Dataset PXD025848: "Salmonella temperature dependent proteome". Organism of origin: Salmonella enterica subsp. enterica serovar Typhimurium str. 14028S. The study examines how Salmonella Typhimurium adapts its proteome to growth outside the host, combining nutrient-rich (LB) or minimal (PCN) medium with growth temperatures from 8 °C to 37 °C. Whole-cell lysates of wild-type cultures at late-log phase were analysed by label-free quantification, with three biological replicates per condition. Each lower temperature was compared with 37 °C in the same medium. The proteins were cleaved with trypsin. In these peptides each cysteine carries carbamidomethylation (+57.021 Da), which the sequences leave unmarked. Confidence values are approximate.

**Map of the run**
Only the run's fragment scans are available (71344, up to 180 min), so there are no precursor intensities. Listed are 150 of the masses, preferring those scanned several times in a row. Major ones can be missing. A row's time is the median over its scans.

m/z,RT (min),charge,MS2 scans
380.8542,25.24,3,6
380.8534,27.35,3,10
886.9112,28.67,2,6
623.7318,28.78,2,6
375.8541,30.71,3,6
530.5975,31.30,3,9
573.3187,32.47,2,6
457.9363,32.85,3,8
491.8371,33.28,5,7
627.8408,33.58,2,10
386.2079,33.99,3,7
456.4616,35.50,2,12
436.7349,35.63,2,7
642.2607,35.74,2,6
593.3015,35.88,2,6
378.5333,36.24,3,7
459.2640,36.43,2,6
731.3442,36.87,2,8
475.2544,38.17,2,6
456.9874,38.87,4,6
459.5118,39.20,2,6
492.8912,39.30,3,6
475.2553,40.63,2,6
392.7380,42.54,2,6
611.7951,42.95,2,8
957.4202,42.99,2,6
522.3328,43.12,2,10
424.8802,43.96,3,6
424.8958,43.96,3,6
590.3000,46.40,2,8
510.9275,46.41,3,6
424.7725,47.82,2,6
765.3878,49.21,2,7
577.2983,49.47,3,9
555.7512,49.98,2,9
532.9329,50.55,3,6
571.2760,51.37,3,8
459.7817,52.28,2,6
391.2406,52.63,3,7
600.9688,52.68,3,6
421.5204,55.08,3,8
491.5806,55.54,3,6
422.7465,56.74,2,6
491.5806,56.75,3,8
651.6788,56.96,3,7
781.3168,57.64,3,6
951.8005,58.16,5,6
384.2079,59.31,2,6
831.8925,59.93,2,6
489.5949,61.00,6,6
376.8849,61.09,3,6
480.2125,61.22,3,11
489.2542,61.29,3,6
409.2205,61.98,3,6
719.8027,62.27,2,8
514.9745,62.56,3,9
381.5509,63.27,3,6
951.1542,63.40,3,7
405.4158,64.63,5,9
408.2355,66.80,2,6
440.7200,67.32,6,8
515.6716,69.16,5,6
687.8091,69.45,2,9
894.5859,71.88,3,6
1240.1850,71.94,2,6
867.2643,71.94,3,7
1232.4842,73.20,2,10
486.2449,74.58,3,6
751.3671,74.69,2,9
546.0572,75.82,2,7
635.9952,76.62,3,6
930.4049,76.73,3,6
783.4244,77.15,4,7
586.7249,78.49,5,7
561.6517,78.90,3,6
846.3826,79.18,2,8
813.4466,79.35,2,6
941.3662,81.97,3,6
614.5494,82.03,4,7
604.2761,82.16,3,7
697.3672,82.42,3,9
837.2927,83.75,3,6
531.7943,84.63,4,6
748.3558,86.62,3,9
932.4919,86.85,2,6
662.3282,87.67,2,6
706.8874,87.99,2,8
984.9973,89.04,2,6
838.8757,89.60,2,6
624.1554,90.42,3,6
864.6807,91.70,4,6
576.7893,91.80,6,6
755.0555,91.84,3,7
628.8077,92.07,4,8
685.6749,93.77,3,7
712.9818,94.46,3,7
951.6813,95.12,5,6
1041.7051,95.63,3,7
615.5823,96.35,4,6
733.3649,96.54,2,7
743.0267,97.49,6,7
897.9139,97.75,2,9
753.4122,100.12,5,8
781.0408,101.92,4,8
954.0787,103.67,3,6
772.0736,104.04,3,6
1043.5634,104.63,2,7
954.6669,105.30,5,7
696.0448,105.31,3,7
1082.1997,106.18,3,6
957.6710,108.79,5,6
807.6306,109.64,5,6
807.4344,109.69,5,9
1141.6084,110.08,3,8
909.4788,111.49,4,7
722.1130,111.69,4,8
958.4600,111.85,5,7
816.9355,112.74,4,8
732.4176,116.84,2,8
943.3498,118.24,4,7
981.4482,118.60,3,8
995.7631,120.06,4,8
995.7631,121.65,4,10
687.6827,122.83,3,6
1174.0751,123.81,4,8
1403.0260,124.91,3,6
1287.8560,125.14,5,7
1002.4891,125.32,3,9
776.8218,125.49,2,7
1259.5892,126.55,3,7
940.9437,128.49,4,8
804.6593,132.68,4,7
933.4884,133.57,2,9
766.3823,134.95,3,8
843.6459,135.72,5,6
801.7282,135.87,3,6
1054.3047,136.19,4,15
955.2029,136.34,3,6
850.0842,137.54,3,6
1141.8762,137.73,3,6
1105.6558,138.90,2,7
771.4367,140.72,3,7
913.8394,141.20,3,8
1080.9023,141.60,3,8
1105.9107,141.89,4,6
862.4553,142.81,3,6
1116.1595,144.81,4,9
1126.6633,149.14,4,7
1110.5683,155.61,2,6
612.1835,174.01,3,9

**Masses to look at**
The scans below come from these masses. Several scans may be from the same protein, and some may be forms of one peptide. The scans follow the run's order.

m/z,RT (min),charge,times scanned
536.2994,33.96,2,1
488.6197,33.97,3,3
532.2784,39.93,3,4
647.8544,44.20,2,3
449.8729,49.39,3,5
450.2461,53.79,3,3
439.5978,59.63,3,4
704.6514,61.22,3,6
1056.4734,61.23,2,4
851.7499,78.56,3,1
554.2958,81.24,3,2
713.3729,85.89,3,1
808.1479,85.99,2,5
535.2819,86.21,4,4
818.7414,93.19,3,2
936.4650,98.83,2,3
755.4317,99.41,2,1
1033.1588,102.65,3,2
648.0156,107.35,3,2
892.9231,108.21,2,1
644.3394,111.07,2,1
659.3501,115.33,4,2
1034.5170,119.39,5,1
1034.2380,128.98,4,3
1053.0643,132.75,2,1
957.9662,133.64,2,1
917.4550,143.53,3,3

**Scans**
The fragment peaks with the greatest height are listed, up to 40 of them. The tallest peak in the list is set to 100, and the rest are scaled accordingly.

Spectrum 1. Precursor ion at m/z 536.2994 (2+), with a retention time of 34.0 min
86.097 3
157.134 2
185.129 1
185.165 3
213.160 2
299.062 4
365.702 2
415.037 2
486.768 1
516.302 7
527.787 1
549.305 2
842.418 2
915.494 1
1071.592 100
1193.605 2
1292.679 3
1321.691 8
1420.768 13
Fragment annotation: 516.302 = y4 | 365.702 = y6^2 +VD | 486.768 = y8^2 +LE | 213.160 = b2 +VL | 842.418 = y7-NH3 | 185.165 = a2 | 527.787 = parent-NH3^2 | 1071.592 = parent | 86.097 = L/I immonium
Call: VLEVDRQGR (confidence 0.90)
Source protein: Polyribonucleotide nucleotidyltransferase (pnp, Q8ZLT3)

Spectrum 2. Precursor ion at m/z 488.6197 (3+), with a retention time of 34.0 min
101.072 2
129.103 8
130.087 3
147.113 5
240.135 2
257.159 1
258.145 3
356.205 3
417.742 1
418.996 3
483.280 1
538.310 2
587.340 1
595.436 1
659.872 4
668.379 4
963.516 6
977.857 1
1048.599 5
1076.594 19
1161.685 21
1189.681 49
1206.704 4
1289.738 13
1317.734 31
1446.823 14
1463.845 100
Fragment annotation: 147.113 = y1 +K | 356.205 = b3 +RAQ | 417.742 = b7^2 | 963.516 = b8 +E | 1076.594 = b9 +L | 1189.681 = b10 +L | 1317.734 = b11 +Q | 129.103 = y1-H2O | 130.087 = y1-NH3 | 257.159 = y2-H2O | 258.145 = y2-NH3 | 1289.738 = y11-H2O | 1048.599 = a9 | 1161.685 = a10 | 1463.845 = parent | 101.072 = Q immonium
Call: RAQPPQRELLQK (confidence 0.99)
Source protein: Periplasmic protein (STM14_1277, A0A0F6AZU4)

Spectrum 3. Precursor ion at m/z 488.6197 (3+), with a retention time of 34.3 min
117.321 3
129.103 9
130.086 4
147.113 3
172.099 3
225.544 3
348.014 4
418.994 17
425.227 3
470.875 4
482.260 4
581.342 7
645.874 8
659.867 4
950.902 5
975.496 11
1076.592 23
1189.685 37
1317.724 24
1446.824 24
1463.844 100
Same precursor as scan 2 and at about the same time. The peaks in common include scan 2's b9, b10, b11 and y1.
Fragment annotation: 147.113 = y1 +K | 482.260 = b8^2 | 1076.592 = b9 +L | 1189.685 = b10 +L | 1317.724 = b11 +Q | 129.103 = y1-H2O | 130.086 = y1-NH3 | 1463.844 = parent
Call: RAQPPQRELLQK (confidence 0.90)
Source protein: Periplasmic protein (STM14_1277, A0A0F6AZU4)

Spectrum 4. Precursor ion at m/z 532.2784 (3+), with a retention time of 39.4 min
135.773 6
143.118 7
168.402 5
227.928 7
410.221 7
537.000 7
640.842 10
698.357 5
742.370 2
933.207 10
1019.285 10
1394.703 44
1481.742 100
Fragment annotation: 1394.703 = y11 | 1481.742 = y12 +S | 410.221 = b7^2
Call: LSDAYRITDKQER (confidence 0.90)
Source protein: Polyribonucleotide nucleotidyltransferase (pnp, Q8ZLT3)

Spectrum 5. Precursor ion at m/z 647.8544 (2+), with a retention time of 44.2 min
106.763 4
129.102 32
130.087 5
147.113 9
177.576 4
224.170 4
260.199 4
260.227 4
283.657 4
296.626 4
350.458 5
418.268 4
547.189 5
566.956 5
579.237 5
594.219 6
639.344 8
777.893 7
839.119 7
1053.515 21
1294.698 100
Fragment annotation: 147.113 = y1 +K | 260.199 = y2 +L | 418.268 = y4 +SA | 1053.515 = y9 | 129.102 = y1-H2O | 130.087 = y1-NH3 | 639.344 = parent-NH3^2 | 1294.698 = parent
Call: KLNETYQSALK (confidence 0.45); alternatively KLNETYQSAIK (confidence 0.45)
The sequence fits with Ile and with Leu.
Source protein: Periplasmic protein (STM14_1277, A0A0F6AZU4)

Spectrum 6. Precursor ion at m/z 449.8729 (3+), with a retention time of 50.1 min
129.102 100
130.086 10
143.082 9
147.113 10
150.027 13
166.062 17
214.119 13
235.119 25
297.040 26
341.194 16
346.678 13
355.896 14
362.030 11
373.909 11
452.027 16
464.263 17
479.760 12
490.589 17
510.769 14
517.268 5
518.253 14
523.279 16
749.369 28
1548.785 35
Fragment annotation: no assignments
Call: unidentified

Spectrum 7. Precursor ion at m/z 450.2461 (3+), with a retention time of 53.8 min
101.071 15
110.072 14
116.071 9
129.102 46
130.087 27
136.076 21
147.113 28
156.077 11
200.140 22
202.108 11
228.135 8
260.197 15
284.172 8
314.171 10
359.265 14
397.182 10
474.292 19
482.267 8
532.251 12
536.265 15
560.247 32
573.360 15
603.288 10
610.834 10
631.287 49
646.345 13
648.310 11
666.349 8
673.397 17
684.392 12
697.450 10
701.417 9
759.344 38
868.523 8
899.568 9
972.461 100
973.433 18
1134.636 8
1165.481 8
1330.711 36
Fragment annotation: 147.113 = y1 +K | 260.197 = y2 +I | 359.265 = y3 +V | 474.292 = y4 +D | 573.360 = y5 +V | 701.417 = y6 +Q | 610.834 = y10^2 | 648.310 = b5 | 129.102 = y1-H2O | 130.087 = y1-NH3 | 684.392 = y6-NH3 | 397.182 = b3-NH3 | 560.247 = b4-NH3 | 631.287 = b5-NH3 | 759.344 = b6-NH3 | 972.461 = b8-H2O | 973.433 = b8-NH3 | 536.265 = b9-H2O^2 | 101.071 = a1 | 200.140 = int(QV-CO) | 228.135 = int(QV) | 314.171 = int(VDV) | 136.076 = Y immonium
Call: QERYAQVDVIK (confidence 0.99)
Source protein: Polyribonucleotide nucleotidyltransferase (pnp, Q8ZLT3)

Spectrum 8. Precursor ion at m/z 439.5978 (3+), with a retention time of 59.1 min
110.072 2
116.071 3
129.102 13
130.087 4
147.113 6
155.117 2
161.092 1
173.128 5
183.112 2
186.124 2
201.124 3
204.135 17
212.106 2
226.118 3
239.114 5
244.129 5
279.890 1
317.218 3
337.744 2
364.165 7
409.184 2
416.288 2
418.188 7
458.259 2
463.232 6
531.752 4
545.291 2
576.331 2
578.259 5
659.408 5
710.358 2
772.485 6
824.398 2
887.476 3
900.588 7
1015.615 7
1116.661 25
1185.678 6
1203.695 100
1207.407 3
Fragment annotation: 147.113 = y1 +K | 204.135 = y2 +G | 317.218 = y3 +I | 416.288 = y4 +V | 659.408 = y6 +KD | 772.485 = y7 +I | 900.588 = y8 +K | 1015.615 = y9 +D | 1116.661 = y10 +T | 1203.695 = y11 +S | 201.124 = b2 +IS | 545.291 = b5 +TDK | 129.102 = y1-H2O | 130.087 = y1-NH3 | 186.124 = y2-H2O | 1185.678 = y11-H2O | 183.112 = b2-H2O | 173.128 = a2 | 244.129 = int(DK) | 458.259 = int(TDKI)
Call: ISTDKIKDVIGK (confidence 0.99)
Source protein: Polyribonucleotide nucleotidyltransferase (pnp, Q8ZLT3)

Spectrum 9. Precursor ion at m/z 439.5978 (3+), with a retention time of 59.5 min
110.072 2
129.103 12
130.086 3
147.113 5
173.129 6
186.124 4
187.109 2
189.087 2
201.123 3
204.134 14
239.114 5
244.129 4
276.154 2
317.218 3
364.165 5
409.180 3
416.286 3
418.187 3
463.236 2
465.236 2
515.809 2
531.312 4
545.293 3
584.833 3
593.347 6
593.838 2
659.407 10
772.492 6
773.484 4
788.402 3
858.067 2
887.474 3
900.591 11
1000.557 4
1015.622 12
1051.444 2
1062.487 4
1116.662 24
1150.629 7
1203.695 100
The same precursor as scan 8 and at about the same time. Recurring here: that scan's y3, y4, y6, y7, y8, y9, y10 and y11.
Fragment annotation: 147.113 = y1 +K | 204.134 = y2 +G | 317.218 = y3 +I | 416.286 = y4 +V | 531.312 = y5 +D | 659.407 = y6 +K | 772.492 = y7 +I | 900.591 = y8 +K | 1015.622 = y9 +D | 1116.662 = y10 +T | 1203.695 = y11 +S | 201.123 = b2 +IS | 545.293 = b5 +TDK | 129.103 = y1-H2O | 130.086 = y1-NH3 | 186.124 = y2-H2O | 187.109 = y2-NH3 | 593.347 = y11-H2O^2 | 593.838 = y11-NH3^2 | 173.129 = a2 | 189.087 = int(ST) | 244.129 = int(DK)
Call: ISTDKIKDVIGK (confidence 0.99)
Source protein: Polyribonucleotide nucleotidyltransferase (pnp, Q8ZLT3)

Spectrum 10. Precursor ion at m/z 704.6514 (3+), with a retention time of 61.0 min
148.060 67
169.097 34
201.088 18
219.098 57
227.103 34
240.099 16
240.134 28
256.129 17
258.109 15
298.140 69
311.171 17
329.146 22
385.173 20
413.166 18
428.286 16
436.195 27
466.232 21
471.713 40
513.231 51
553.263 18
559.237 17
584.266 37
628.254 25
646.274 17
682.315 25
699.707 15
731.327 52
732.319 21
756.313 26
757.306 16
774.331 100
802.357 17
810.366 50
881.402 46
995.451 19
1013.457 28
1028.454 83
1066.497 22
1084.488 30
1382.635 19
Fragment annotation: 148.060 = y1 +E | 219.098 = y2 +A | 731.327 = y7 | 802.357 = y8 +A | 1028.454 = y10 +PE | 201.088 = b2 +EA | 559.237 = b5 +TEQ | 646.274 = b6 +S | 774.331 = b7 +Q | 1013.457 = b10 +PAA | 1084.488 = b11 +A | 329.146 = y3-H2O | 413.166 = b4-H2O | 628.254 = b6-H2O | 756.313 = b7-H2O | 757.306 = b7-NH3 | 995.451 = b10-H2O | 1066.497 = b11-H2O | 169.097 = int(PA) | 227.103 = int(PE) | 240.099 = int(EQ-H2O) | 240.134 = int(PAA) | 256.129 = int(PAS) | 258.109 = int(EQ) | 298.140 = int(APE) | 311.171 = int(PAAA) | 385.173 = int(PASE) | 466.232 = int(PEAPA) | 513.231 = int(PASEQ) | 553.263 = int(PEAPAS) | 584.266 = int(PASEQA)
Call: EATEQSQPAAAPEAPASEQAE (confidence 0.99)
Source protein: Polyribonucleotide nucleotidyltransferase (pnp, Q8ZLT3)

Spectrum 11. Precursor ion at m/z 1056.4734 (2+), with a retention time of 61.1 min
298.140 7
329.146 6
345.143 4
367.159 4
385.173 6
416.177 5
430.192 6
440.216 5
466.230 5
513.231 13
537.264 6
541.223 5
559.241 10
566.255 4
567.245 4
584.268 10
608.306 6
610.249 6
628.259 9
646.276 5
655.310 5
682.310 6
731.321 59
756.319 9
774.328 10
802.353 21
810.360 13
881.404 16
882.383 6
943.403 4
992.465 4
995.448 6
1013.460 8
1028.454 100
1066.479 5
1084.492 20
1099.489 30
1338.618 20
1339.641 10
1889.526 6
Same neutral mass as scan 10, in a different charge state and at about the same time. The peaks in common include that scan's b5, b7, b10, b11, y7, y8 and y10.
Fragment annotation: 731.321 = y7 | 802.353 = y8 +A | 1028.454 = y10 +PE | 1099.489 = y11 +A | 1338.618 = y14 +PAA | 559.241 = b5 | 774.328 = b7 +SQ | 1013.460 = b10 +PAA | 1084.492 = b11 +A | 329.146 = y3-H2O | 541.223 = b5-H2O | 628.259 = b6-H2O | 756.319 = b7-H2O | 995.448 = b10-H2O | 1066.479 = b11-H2O | 298.140 = int(APE) | 345.143 = int(EQS) | 385.173 = int(PASE) | 416.177 = int(ASEQ) | 430.192 = int(ATEQ) | 466.230 = int(PEAPA) | 513.231 = int(PASEQ) | 537.264 = int(PAAAPE) | 584.268 = int(PASEQA)
Call: EATEQSQPAAAPEAPASEQAE (confidence 0.90)
Source protein: Polyribonucleotide nucleotidyltransferase (pnp, Q8ZLT3)

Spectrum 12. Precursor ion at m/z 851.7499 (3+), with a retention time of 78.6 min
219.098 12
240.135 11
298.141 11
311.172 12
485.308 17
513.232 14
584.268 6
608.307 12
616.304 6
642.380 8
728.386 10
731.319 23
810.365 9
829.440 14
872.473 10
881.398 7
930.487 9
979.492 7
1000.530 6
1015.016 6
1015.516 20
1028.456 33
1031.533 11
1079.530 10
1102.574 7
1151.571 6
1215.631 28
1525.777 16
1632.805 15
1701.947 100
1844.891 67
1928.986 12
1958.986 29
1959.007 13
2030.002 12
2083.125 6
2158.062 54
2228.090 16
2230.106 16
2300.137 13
Compared with scan 10, the neutral mass is about 441.30 Da heavier. The peaks in common include that scan's y2, y7 and y10. Shifted by that mass: that scan's b2 to 642.380 (b6 here), b5 to 1000.530 (b9 here), b7 to 1215.631 (b11 here), b11 to 1525.777 (b15 here).
Fragment annotation: 219.098 = y2 +AE | 731.319 = y7 | 1028.456 = y10 +PEA | 642.380 = b6 | 872.473 = b8 +TE | 1000.530 = b9 +Q | 1215.631 = b11 +SQ | 608.307 = b11^2 | 1525.777 = b15 | 240.135 = int(PAA) | 298.141 = int(APE) | 311.172 = int(PAAA) | 513.232 = int(PASEQ) | 584.268 = int(PASEQA)
Call: LSIKEATEQSQPAAAPEAPASEQAE (confidence 0.90)
Source protein: Polyribonucleotide nucleotidyltransferase (pnp, Q8ZLT3)

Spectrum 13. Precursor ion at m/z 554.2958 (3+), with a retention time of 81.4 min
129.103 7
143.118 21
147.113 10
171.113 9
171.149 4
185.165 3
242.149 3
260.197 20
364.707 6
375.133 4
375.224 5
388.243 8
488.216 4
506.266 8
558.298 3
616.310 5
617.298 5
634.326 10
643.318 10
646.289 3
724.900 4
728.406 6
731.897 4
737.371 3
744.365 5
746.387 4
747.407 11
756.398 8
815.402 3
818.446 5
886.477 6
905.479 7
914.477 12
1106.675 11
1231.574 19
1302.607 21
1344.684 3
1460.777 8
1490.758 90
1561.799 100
Fragment annotation: 147.113 = y1 +K | 260.197 = y2 +I | 375.224 = y3 +D | 506.266 = y4 +M | 634.326 = y5 +Q | 747.407 = y6 +L | 818.446 = y7 +A | 905.479 = y8 +S | 1490.758 = y14 | 1561.799 = y15 +A | 171.113 = b2 +VA | 643.318 = b7 | 756.398 = b8 +I | 914.477 = b10 +SA | 129.103 = y1-H2O | 616.310 = y5-H2O | 617.298 = y5-NH3 | 737.371 = y14-NH3^2 | 143.118 = a2 | 728.406 = a8 | 886.477 = a10 | 242.149 = int(LQ) | 375.133 = int(QMD) | 488.216 = int(LQMD)
Call: VAGSRDGISALQMDIK (confidence 0.99)
Source protein: Polyribonucleotide nucleotidyltransferase (pnp, Q8ZLT3)

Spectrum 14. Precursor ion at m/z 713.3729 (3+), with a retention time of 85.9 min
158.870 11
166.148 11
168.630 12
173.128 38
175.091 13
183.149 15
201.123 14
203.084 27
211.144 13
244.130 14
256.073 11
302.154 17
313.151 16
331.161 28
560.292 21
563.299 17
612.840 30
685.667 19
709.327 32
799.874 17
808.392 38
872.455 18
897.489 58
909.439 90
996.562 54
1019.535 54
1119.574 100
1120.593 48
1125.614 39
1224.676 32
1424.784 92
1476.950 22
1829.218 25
Fragment annotation: 709.327 = y5 | 808.392 = y6 +V | 909.439 = y7 +T | 1119.574 = y9 +PL | 560.292 = y9^2 | 872.455 = b8 | 1019.535 = b9 +F
Call: KAKPGQDFFPLTVNYQER (confidence 0.90)
Source protein: Polyribonucleotide nucleotidyltransferase (pnp, Q8ZLT3)
Probably mixed in: AMVEVFLNRGYK (2+, m/z 713.88): 203.084 = b2 | 302.154 = b3 | 897.489 = y7 | 996.562 = y8 | 1224.676 = y10

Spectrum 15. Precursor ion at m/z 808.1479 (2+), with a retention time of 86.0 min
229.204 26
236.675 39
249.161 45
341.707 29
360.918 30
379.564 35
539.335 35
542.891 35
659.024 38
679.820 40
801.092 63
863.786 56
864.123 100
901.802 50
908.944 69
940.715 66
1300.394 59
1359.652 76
Fragment annotation: no assignments
Call: unknown

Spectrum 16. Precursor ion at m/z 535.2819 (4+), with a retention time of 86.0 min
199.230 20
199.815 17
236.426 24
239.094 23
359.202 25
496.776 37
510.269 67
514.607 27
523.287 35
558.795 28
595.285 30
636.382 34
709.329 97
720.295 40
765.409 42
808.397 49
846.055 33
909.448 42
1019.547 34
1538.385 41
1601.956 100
The same neutral mass as scan 14, in a different charge state and at about the same time. Recurring here: scan 14's b9, y5, y6 and y7.
Fragment annotation: 595.285 = y4 | 709.329 = y5 +N | 808.397 = y6 +V | 909.448 = y7 +T | 1019.547 = b9 | 510.269 = b9^2 | 558.795 = b10^2 +P
Call: KAKPGQDFFPLTVNYQER (confidence 0.90)
Source protein: Polyribonucleotide nucleotidyltransferase (pnp, Q8ZLT3)

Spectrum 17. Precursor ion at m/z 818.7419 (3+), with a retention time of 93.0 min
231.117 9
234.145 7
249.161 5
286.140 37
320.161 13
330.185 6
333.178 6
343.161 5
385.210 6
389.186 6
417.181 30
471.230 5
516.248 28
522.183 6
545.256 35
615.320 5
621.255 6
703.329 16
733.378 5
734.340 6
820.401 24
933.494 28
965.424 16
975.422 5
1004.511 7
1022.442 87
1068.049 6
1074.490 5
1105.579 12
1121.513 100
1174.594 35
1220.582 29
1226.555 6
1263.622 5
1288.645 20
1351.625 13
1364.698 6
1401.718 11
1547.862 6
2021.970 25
Fragment annotation: 234.145 = y2 +SK | 1174.594 = y10 | 1288.645 = y11 +N | 1401.718 = y12 +L | 2021.970 = y17 | 320.161 = b3 +VGY
Call: VGYIN(deam)DQYVLNPTQDELKESK (confidence 0.75); alternatively VGYINDQ(deam)YVLNPTQDELKESK (confidence 0.10)
The doubt is over which residue is modified.
Source protein: Polyribonucleotide nucleotidyltransferase (pnp, Q8ZLT3)

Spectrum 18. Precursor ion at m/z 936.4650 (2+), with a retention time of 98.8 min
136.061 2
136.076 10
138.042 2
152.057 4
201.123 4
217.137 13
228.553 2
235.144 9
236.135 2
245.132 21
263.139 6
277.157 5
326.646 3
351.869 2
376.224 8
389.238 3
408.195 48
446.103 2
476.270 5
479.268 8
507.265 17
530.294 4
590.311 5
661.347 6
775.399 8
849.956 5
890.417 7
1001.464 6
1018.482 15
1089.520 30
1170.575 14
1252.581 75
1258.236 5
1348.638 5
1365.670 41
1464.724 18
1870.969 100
Fragment annotation: 389.238 = y3 +LEK | 476.270 = y4 +S | 590.311 = y5 +N | 661.347 = y6 +A | 775.399 = y7 +N | 890.417 = y8 +D | 1018.482 = y9 +Q | 1089.520 = y10 +A | 1252.581 = y11 +Y | 1365.670 = y12 +I | 1464.724 = y13 +V | 245.132 = b2 +ML | 408.195 = b3 +Y | 507.265 = b4 +V | 1001.464 = y9-NH3 | 1348.638 = y12-NH3 | 217.137 = a2 | 479.268 = a4 | 201.123 = int(SL) | 235.144 = int(YV-CO) | 263.139 = int(YV) | 277.157 = int(LY) | 376.224 = int(LYV) | 136.076 = Y immonium
Call: MLYVIYAQDNANSLEK (confidence 0.99)
Source protein: Protein YciI (yciI, A0A0F6B230)

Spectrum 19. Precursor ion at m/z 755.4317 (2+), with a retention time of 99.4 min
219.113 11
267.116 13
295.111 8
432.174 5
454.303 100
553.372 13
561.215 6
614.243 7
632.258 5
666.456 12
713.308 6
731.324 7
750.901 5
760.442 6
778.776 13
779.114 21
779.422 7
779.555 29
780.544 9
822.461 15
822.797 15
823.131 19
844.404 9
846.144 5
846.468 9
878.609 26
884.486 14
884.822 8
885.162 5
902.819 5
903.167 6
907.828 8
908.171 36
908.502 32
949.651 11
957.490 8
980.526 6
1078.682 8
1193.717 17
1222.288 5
Fragment annotation: 454.303 = y4 | 553.372 = y5 +V | 666.456 = y6 +L | 878.609 = y8 +VI | 949.651 = y9 +A | 1078.682 = y10 +E | 1193.717 = y11 +D | 432.174 = b5 | 561.215 = b6 +E | 632.258 = b7 +A | 731.324 = b8 +V | 844.404 = b9 +I | 957.490 = b10 +L | 614.243 = b7-H2O | 713.308 = b8-H2O
Call: ASGTDEAVILVPPIK (confidence 0.99)
Source protein: Large ribosomal subunit assembly factor BipA (bipA, H9L427)

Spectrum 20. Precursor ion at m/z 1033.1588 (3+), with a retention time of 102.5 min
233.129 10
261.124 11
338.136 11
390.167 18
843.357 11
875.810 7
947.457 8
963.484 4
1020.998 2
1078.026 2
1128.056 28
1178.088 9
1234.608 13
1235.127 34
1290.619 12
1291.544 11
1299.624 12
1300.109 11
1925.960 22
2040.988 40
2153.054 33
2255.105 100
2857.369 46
Fragment annotation: 1925.960 = y17 | 963.484 = y17^2 | 2040.988 = y18 +D | 1020.998 = y18^2 | 2255.105 = y20 +TL | 1128.056 = y20^2 | 1234.608 = y22^2 +NV | 2857.369 = y25 +PYE | 338.136 = b3 +(pyro)-QEP | 843.357 = b7 | 1290.619 = y23-NH3^2 | 233.129 = int(PY-CO) | 261.124 = int(PY) | 390.167 = int(EPY)
Call: (pyro)-QEPYENVTLDVEEQHQGSVMQALGERK (confidence 0.60)
Source protein: Large ribosomal subunit assembly factor BipA (bipA, H9L427), if the peptide is right

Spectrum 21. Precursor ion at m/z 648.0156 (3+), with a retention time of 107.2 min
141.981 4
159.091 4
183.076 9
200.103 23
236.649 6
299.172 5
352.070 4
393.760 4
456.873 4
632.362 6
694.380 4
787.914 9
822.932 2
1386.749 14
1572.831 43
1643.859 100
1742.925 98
Fragment annotation: 632.362 = y5 | 1386.749 = y12 | 1572.831 = y13 +W | 1643.859 = y14 +A | 1742.925 = y15 +V | 200.103 = b2 +AQ | 299.172 = b3 +V | 183.076 = b2-NH3 | 159.091 = W immonium
Call: AQVAWIALRDADCALIR (confidence 0.90)
Source protein: Periplasmic protein (STM14_1277, A0A0F6AZU4)

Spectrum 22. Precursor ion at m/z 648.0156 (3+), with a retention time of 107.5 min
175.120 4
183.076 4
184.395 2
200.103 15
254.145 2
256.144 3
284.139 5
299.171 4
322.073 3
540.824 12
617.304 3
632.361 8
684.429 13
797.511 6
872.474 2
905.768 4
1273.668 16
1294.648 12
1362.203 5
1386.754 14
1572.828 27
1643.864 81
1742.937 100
The same precursor as scan 21 and at about the same time. The peaks in common include that scan's b2, b3, y5, y12, y13, y14 and y15.
Fragment annotation: 175.120 = y1 +R | 632.361 = y5 | 1273.668 = y11 | 1386.754 = y12 +I | 1572.828 = y13 +W | 1643.864 = y14 +A | 1742.937 = y15 +V | 200.103 = b2 +AQ | 299.171 = b3 +V | 183.076 = b2-NH3
Call: AQVAWIALRDADCALIR (confidence 0.90)
Source protein: Periplasmic protein (STM14_1277, A0A0F6AZU4)

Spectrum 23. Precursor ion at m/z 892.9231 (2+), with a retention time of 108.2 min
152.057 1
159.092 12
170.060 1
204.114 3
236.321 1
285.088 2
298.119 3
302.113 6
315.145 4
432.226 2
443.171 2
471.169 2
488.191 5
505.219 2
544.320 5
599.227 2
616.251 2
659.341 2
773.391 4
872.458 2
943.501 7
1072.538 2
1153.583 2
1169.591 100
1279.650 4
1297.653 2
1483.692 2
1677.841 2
Fragment annotation: 544.320 = y5 | 659.341 = y6 +D | 773.391 = y7 +N | 872.458 = y8 +V | 943.501 = y9 +A | 1072.538 = y10 +E | 1169.591 = y11 +P | 1297.653 = y12 +Q | 302.113 = b2 +WD | 488.191 = b3 +W | 616.251 = b4 +Q | 1279.650 = y12-H2O | 599.227 = b4-NH3 | 315.145 = int(WQ) | 159.092 = W immonium
Call: WDWQPEAVNDALNAR (confidence 0.99)
Source protein: Polyribonucleotide nucleotidyltransferase (pnp, Q8ZLT3)

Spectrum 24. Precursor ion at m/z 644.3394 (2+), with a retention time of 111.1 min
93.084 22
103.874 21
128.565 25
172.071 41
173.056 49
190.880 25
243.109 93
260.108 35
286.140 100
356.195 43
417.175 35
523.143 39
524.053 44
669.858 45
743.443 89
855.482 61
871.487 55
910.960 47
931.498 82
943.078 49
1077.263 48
Fragment annotation: 743.443 = y7 | 871.487 = y8 +Q | 173.056 = b1 +(carb)-E | 286.140 = b2 +I | 417.175 = b3 +M | 356.195 = int(LNQ)
Call: (carb)-EIMQVALNQAK (confidence 0.40)
Source protein: Polyribonucleotide nucleotidyltransferase (pnp, Q8ZLT3), if the peptide is right

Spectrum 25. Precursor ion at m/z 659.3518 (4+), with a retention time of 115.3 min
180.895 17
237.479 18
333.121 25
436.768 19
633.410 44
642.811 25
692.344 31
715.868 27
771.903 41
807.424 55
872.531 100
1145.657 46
Fragment annotation: 771.903 = y14^2 | 807.424 = y15^2 +A | 633.410 = b6
Call: LHILGVMEQAINAPRGDISEFAPR (confidence 0.60)
Source protein: Polyribonucleotide nucleotidyltransferase (pnp, Q8ZLT3), if the peptide is right

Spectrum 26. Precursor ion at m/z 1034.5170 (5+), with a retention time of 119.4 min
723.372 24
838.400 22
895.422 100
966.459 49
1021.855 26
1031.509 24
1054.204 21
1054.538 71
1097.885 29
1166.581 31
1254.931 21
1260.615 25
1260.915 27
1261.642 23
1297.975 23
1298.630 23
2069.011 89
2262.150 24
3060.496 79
Fragment annotation: no assignments
Call: unassigned

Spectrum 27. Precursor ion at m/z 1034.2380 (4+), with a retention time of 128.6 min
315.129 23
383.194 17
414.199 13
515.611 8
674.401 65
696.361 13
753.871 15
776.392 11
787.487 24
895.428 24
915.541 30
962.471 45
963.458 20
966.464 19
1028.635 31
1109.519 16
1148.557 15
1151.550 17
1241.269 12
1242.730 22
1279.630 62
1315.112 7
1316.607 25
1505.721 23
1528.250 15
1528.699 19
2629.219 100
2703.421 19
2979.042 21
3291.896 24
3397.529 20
Fragment annotation: 776.392 = y8 | 962.471 = y10 +GE | 1148.557 = y12 +SV | 1505.721 = y15 +PPY | 1316.607 = y35^3 | 315.129 = b3 +DAQ | 414.199 = b4 +V | 2629.219 = b22 | 1315.112 = b22^2 | 1528.699 = b26-NH3^2
Call: DAQVLDELMGERTDSFLFHYNFPPYSVGETGMVGSPK (confidence 0.60)
Source protein: Polyribonucleotide nucleotidyltransferase (pnp, Q8ZLT3), if the peptide is right

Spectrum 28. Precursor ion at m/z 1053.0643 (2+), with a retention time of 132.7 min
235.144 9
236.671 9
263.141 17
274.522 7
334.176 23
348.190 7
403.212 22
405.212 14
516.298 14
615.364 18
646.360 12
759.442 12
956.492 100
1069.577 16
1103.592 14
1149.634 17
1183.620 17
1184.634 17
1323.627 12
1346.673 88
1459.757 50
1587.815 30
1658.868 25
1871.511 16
Fragment annotation: 403.212 = y3 +PRM | 516.298 = y4 +L | 615.364 = y5 +V | 956.492 = y8 +PED | 1069.577 = y9 +L | 1183.620 = y10 +N | 1346.673 = y11 +Y | 1459.757 = y12 +L | 1587.815 = y13 +Q | 1658.868 = y14 +A | 263.141 = b2 +VY | 334.176 = b3 +A | 646.360 = b6 +LAQ | 759.442 = b7 +L | 1149.634 = b10 +YNL | 235.144 = a2 | 348.190 = int(YAL) | 405.212 = int(QLY)
Call: VYALAQLYNLPEDVLPRM (confidence 0.99)
Source protein: STAS domain-containing protein (yrbB, A0A0F6B796)

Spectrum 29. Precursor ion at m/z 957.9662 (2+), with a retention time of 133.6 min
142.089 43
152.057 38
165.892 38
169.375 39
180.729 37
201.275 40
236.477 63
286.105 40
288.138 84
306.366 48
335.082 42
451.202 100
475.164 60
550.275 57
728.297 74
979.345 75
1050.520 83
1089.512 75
Fragment annotation: 1089.512 = y10 | 288.138 = b2 +(carb)-ML | 451.202 = b3 +Y | 550.275 = b4 +V
Call: (carb)-MLYVIYAQDNANSLEK (confidence 0.40)
Source protein: Protein YciI (yciI, A0A0F6B230), if the peptide is right

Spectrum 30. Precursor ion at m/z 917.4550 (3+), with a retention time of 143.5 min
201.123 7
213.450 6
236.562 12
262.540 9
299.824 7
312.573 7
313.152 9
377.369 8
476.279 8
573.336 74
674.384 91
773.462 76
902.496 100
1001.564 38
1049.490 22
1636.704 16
Fragment annotation: 476.279 = y4 | 573.336 = y5 +P | 674.384 = y6 +T | 902.496 = y8 +EV | 1001.564 = y9 +V | 1049.490 = b9 | 1636.704 = b14 | 201.123 = int(SL)
Call: MSLEQALEFIDDDELVEVTPTSIR (confidence 0.90)
Source protein: Large ribosomal subunit assembly factor BipA (bipA, H9L427)

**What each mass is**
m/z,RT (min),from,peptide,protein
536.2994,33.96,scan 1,VLEVDRQGR,pnp
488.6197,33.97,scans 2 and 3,RAQPPQRELLQK,Periplasmic protein (A0A0F6AZU4)
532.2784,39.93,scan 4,LSDAYRITDKQER,pnp
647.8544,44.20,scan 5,KLNETYQSALK (I or L uncertain),Periplasmic protein (A0A0F6AZU4)
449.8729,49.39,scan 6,no label,-
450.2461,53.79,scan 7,QERYAQVDVIK,pnp
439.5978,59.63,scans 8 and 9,ISTDKIKDVIGK,pnp
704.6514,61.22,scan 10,EATEQSQPAAAPEAPASEQAE,pnp
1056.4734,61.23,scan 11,EATEQSQPAAAPEAPASEQAE,pnp
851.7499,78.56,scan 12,LSIKEATEQSQPAAAPEAPASEQAE,pnp
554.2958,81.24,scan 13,VAGSRDGISALQMDIK,pnp
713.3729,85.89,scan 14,KAKPGQDFFPLTVNYQER,pnp
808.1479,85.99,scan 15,no label,-
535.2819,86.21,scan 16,KAKPGQDFFPLTVNYQER,pnp
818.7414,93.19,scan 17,VGYIN(deam)DQYVLNPTQDELKESK (site uncertain),pnp
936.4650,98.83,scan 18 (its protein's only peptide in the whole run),MLYVIYAQDNANSLEK,yciI (rests on one peptide)
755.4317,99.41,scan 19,ASGTDEAVILVPPIK,bipA
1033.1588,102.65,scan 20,(pyro)-QEPYENVTLDVEEQHQGSVMQALGERK (uncertain),"bipA, if the peptide is right"
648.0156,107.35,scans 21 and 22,AQVAWIALRDADCALIR,Periplasmic protein (A0A0F6AZU4)
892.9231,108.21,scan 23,WDWQPEAVNDALNAR,pnp
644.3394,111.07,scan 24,(carb)-EIMQVALNQAK (only a guess),"pnp, if the peptide is right"
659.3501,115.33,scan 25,LHILGVMEQAINAPRGDISEFAPR (uncertain),"pnp, if the peptide is right"
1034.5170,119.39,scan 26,no label,-
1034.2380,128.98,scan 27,DAQVLDELMGERTDSFLFHYNFPPYSVGETGMVGSPK (uncertain),"pnp, if the peptide is right"
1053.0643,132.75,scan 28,VYALAQLYNLPEDVLPRM,yrbB
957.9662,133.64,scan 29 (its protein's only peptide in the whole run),(carb)-MLYVIYAQDNANSLEK (only a guess),"yciI, if the peptide is right (rests on one peptide)"
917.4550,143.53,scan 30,MSLEQALEFIDDDELVEVTPTSIR,bipA

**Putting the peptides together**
- Scans 1, 4, 7, 8, 9, 10, 11, 12, 13, 14, 16, 17 and 23: 10 peptides of Polyribonucleotide nucleotidyltransferase (pnp, Q8ZLT3). These scans cover residues 49-66, 154-174, 231-245, 254-274, 495-510, 560-571, 676-684 and 687-711 of its 711 residues. Scans 24, 25 and 27 may belong here too.
- Scans 2, 3, 5, 21 and 22: 3 peptides of Periplasmic protein (STM14_1277, A0A0F6AZU4). These scans cover residues 45-84 of its 131 residues.
- Scans 19 and 30: 2 peptides of Large ribosomal subunit assembly factor BipA (bipA, H9L427). These scans cover residues 548-586 of its 607 residues. Scan 20 may belong here too.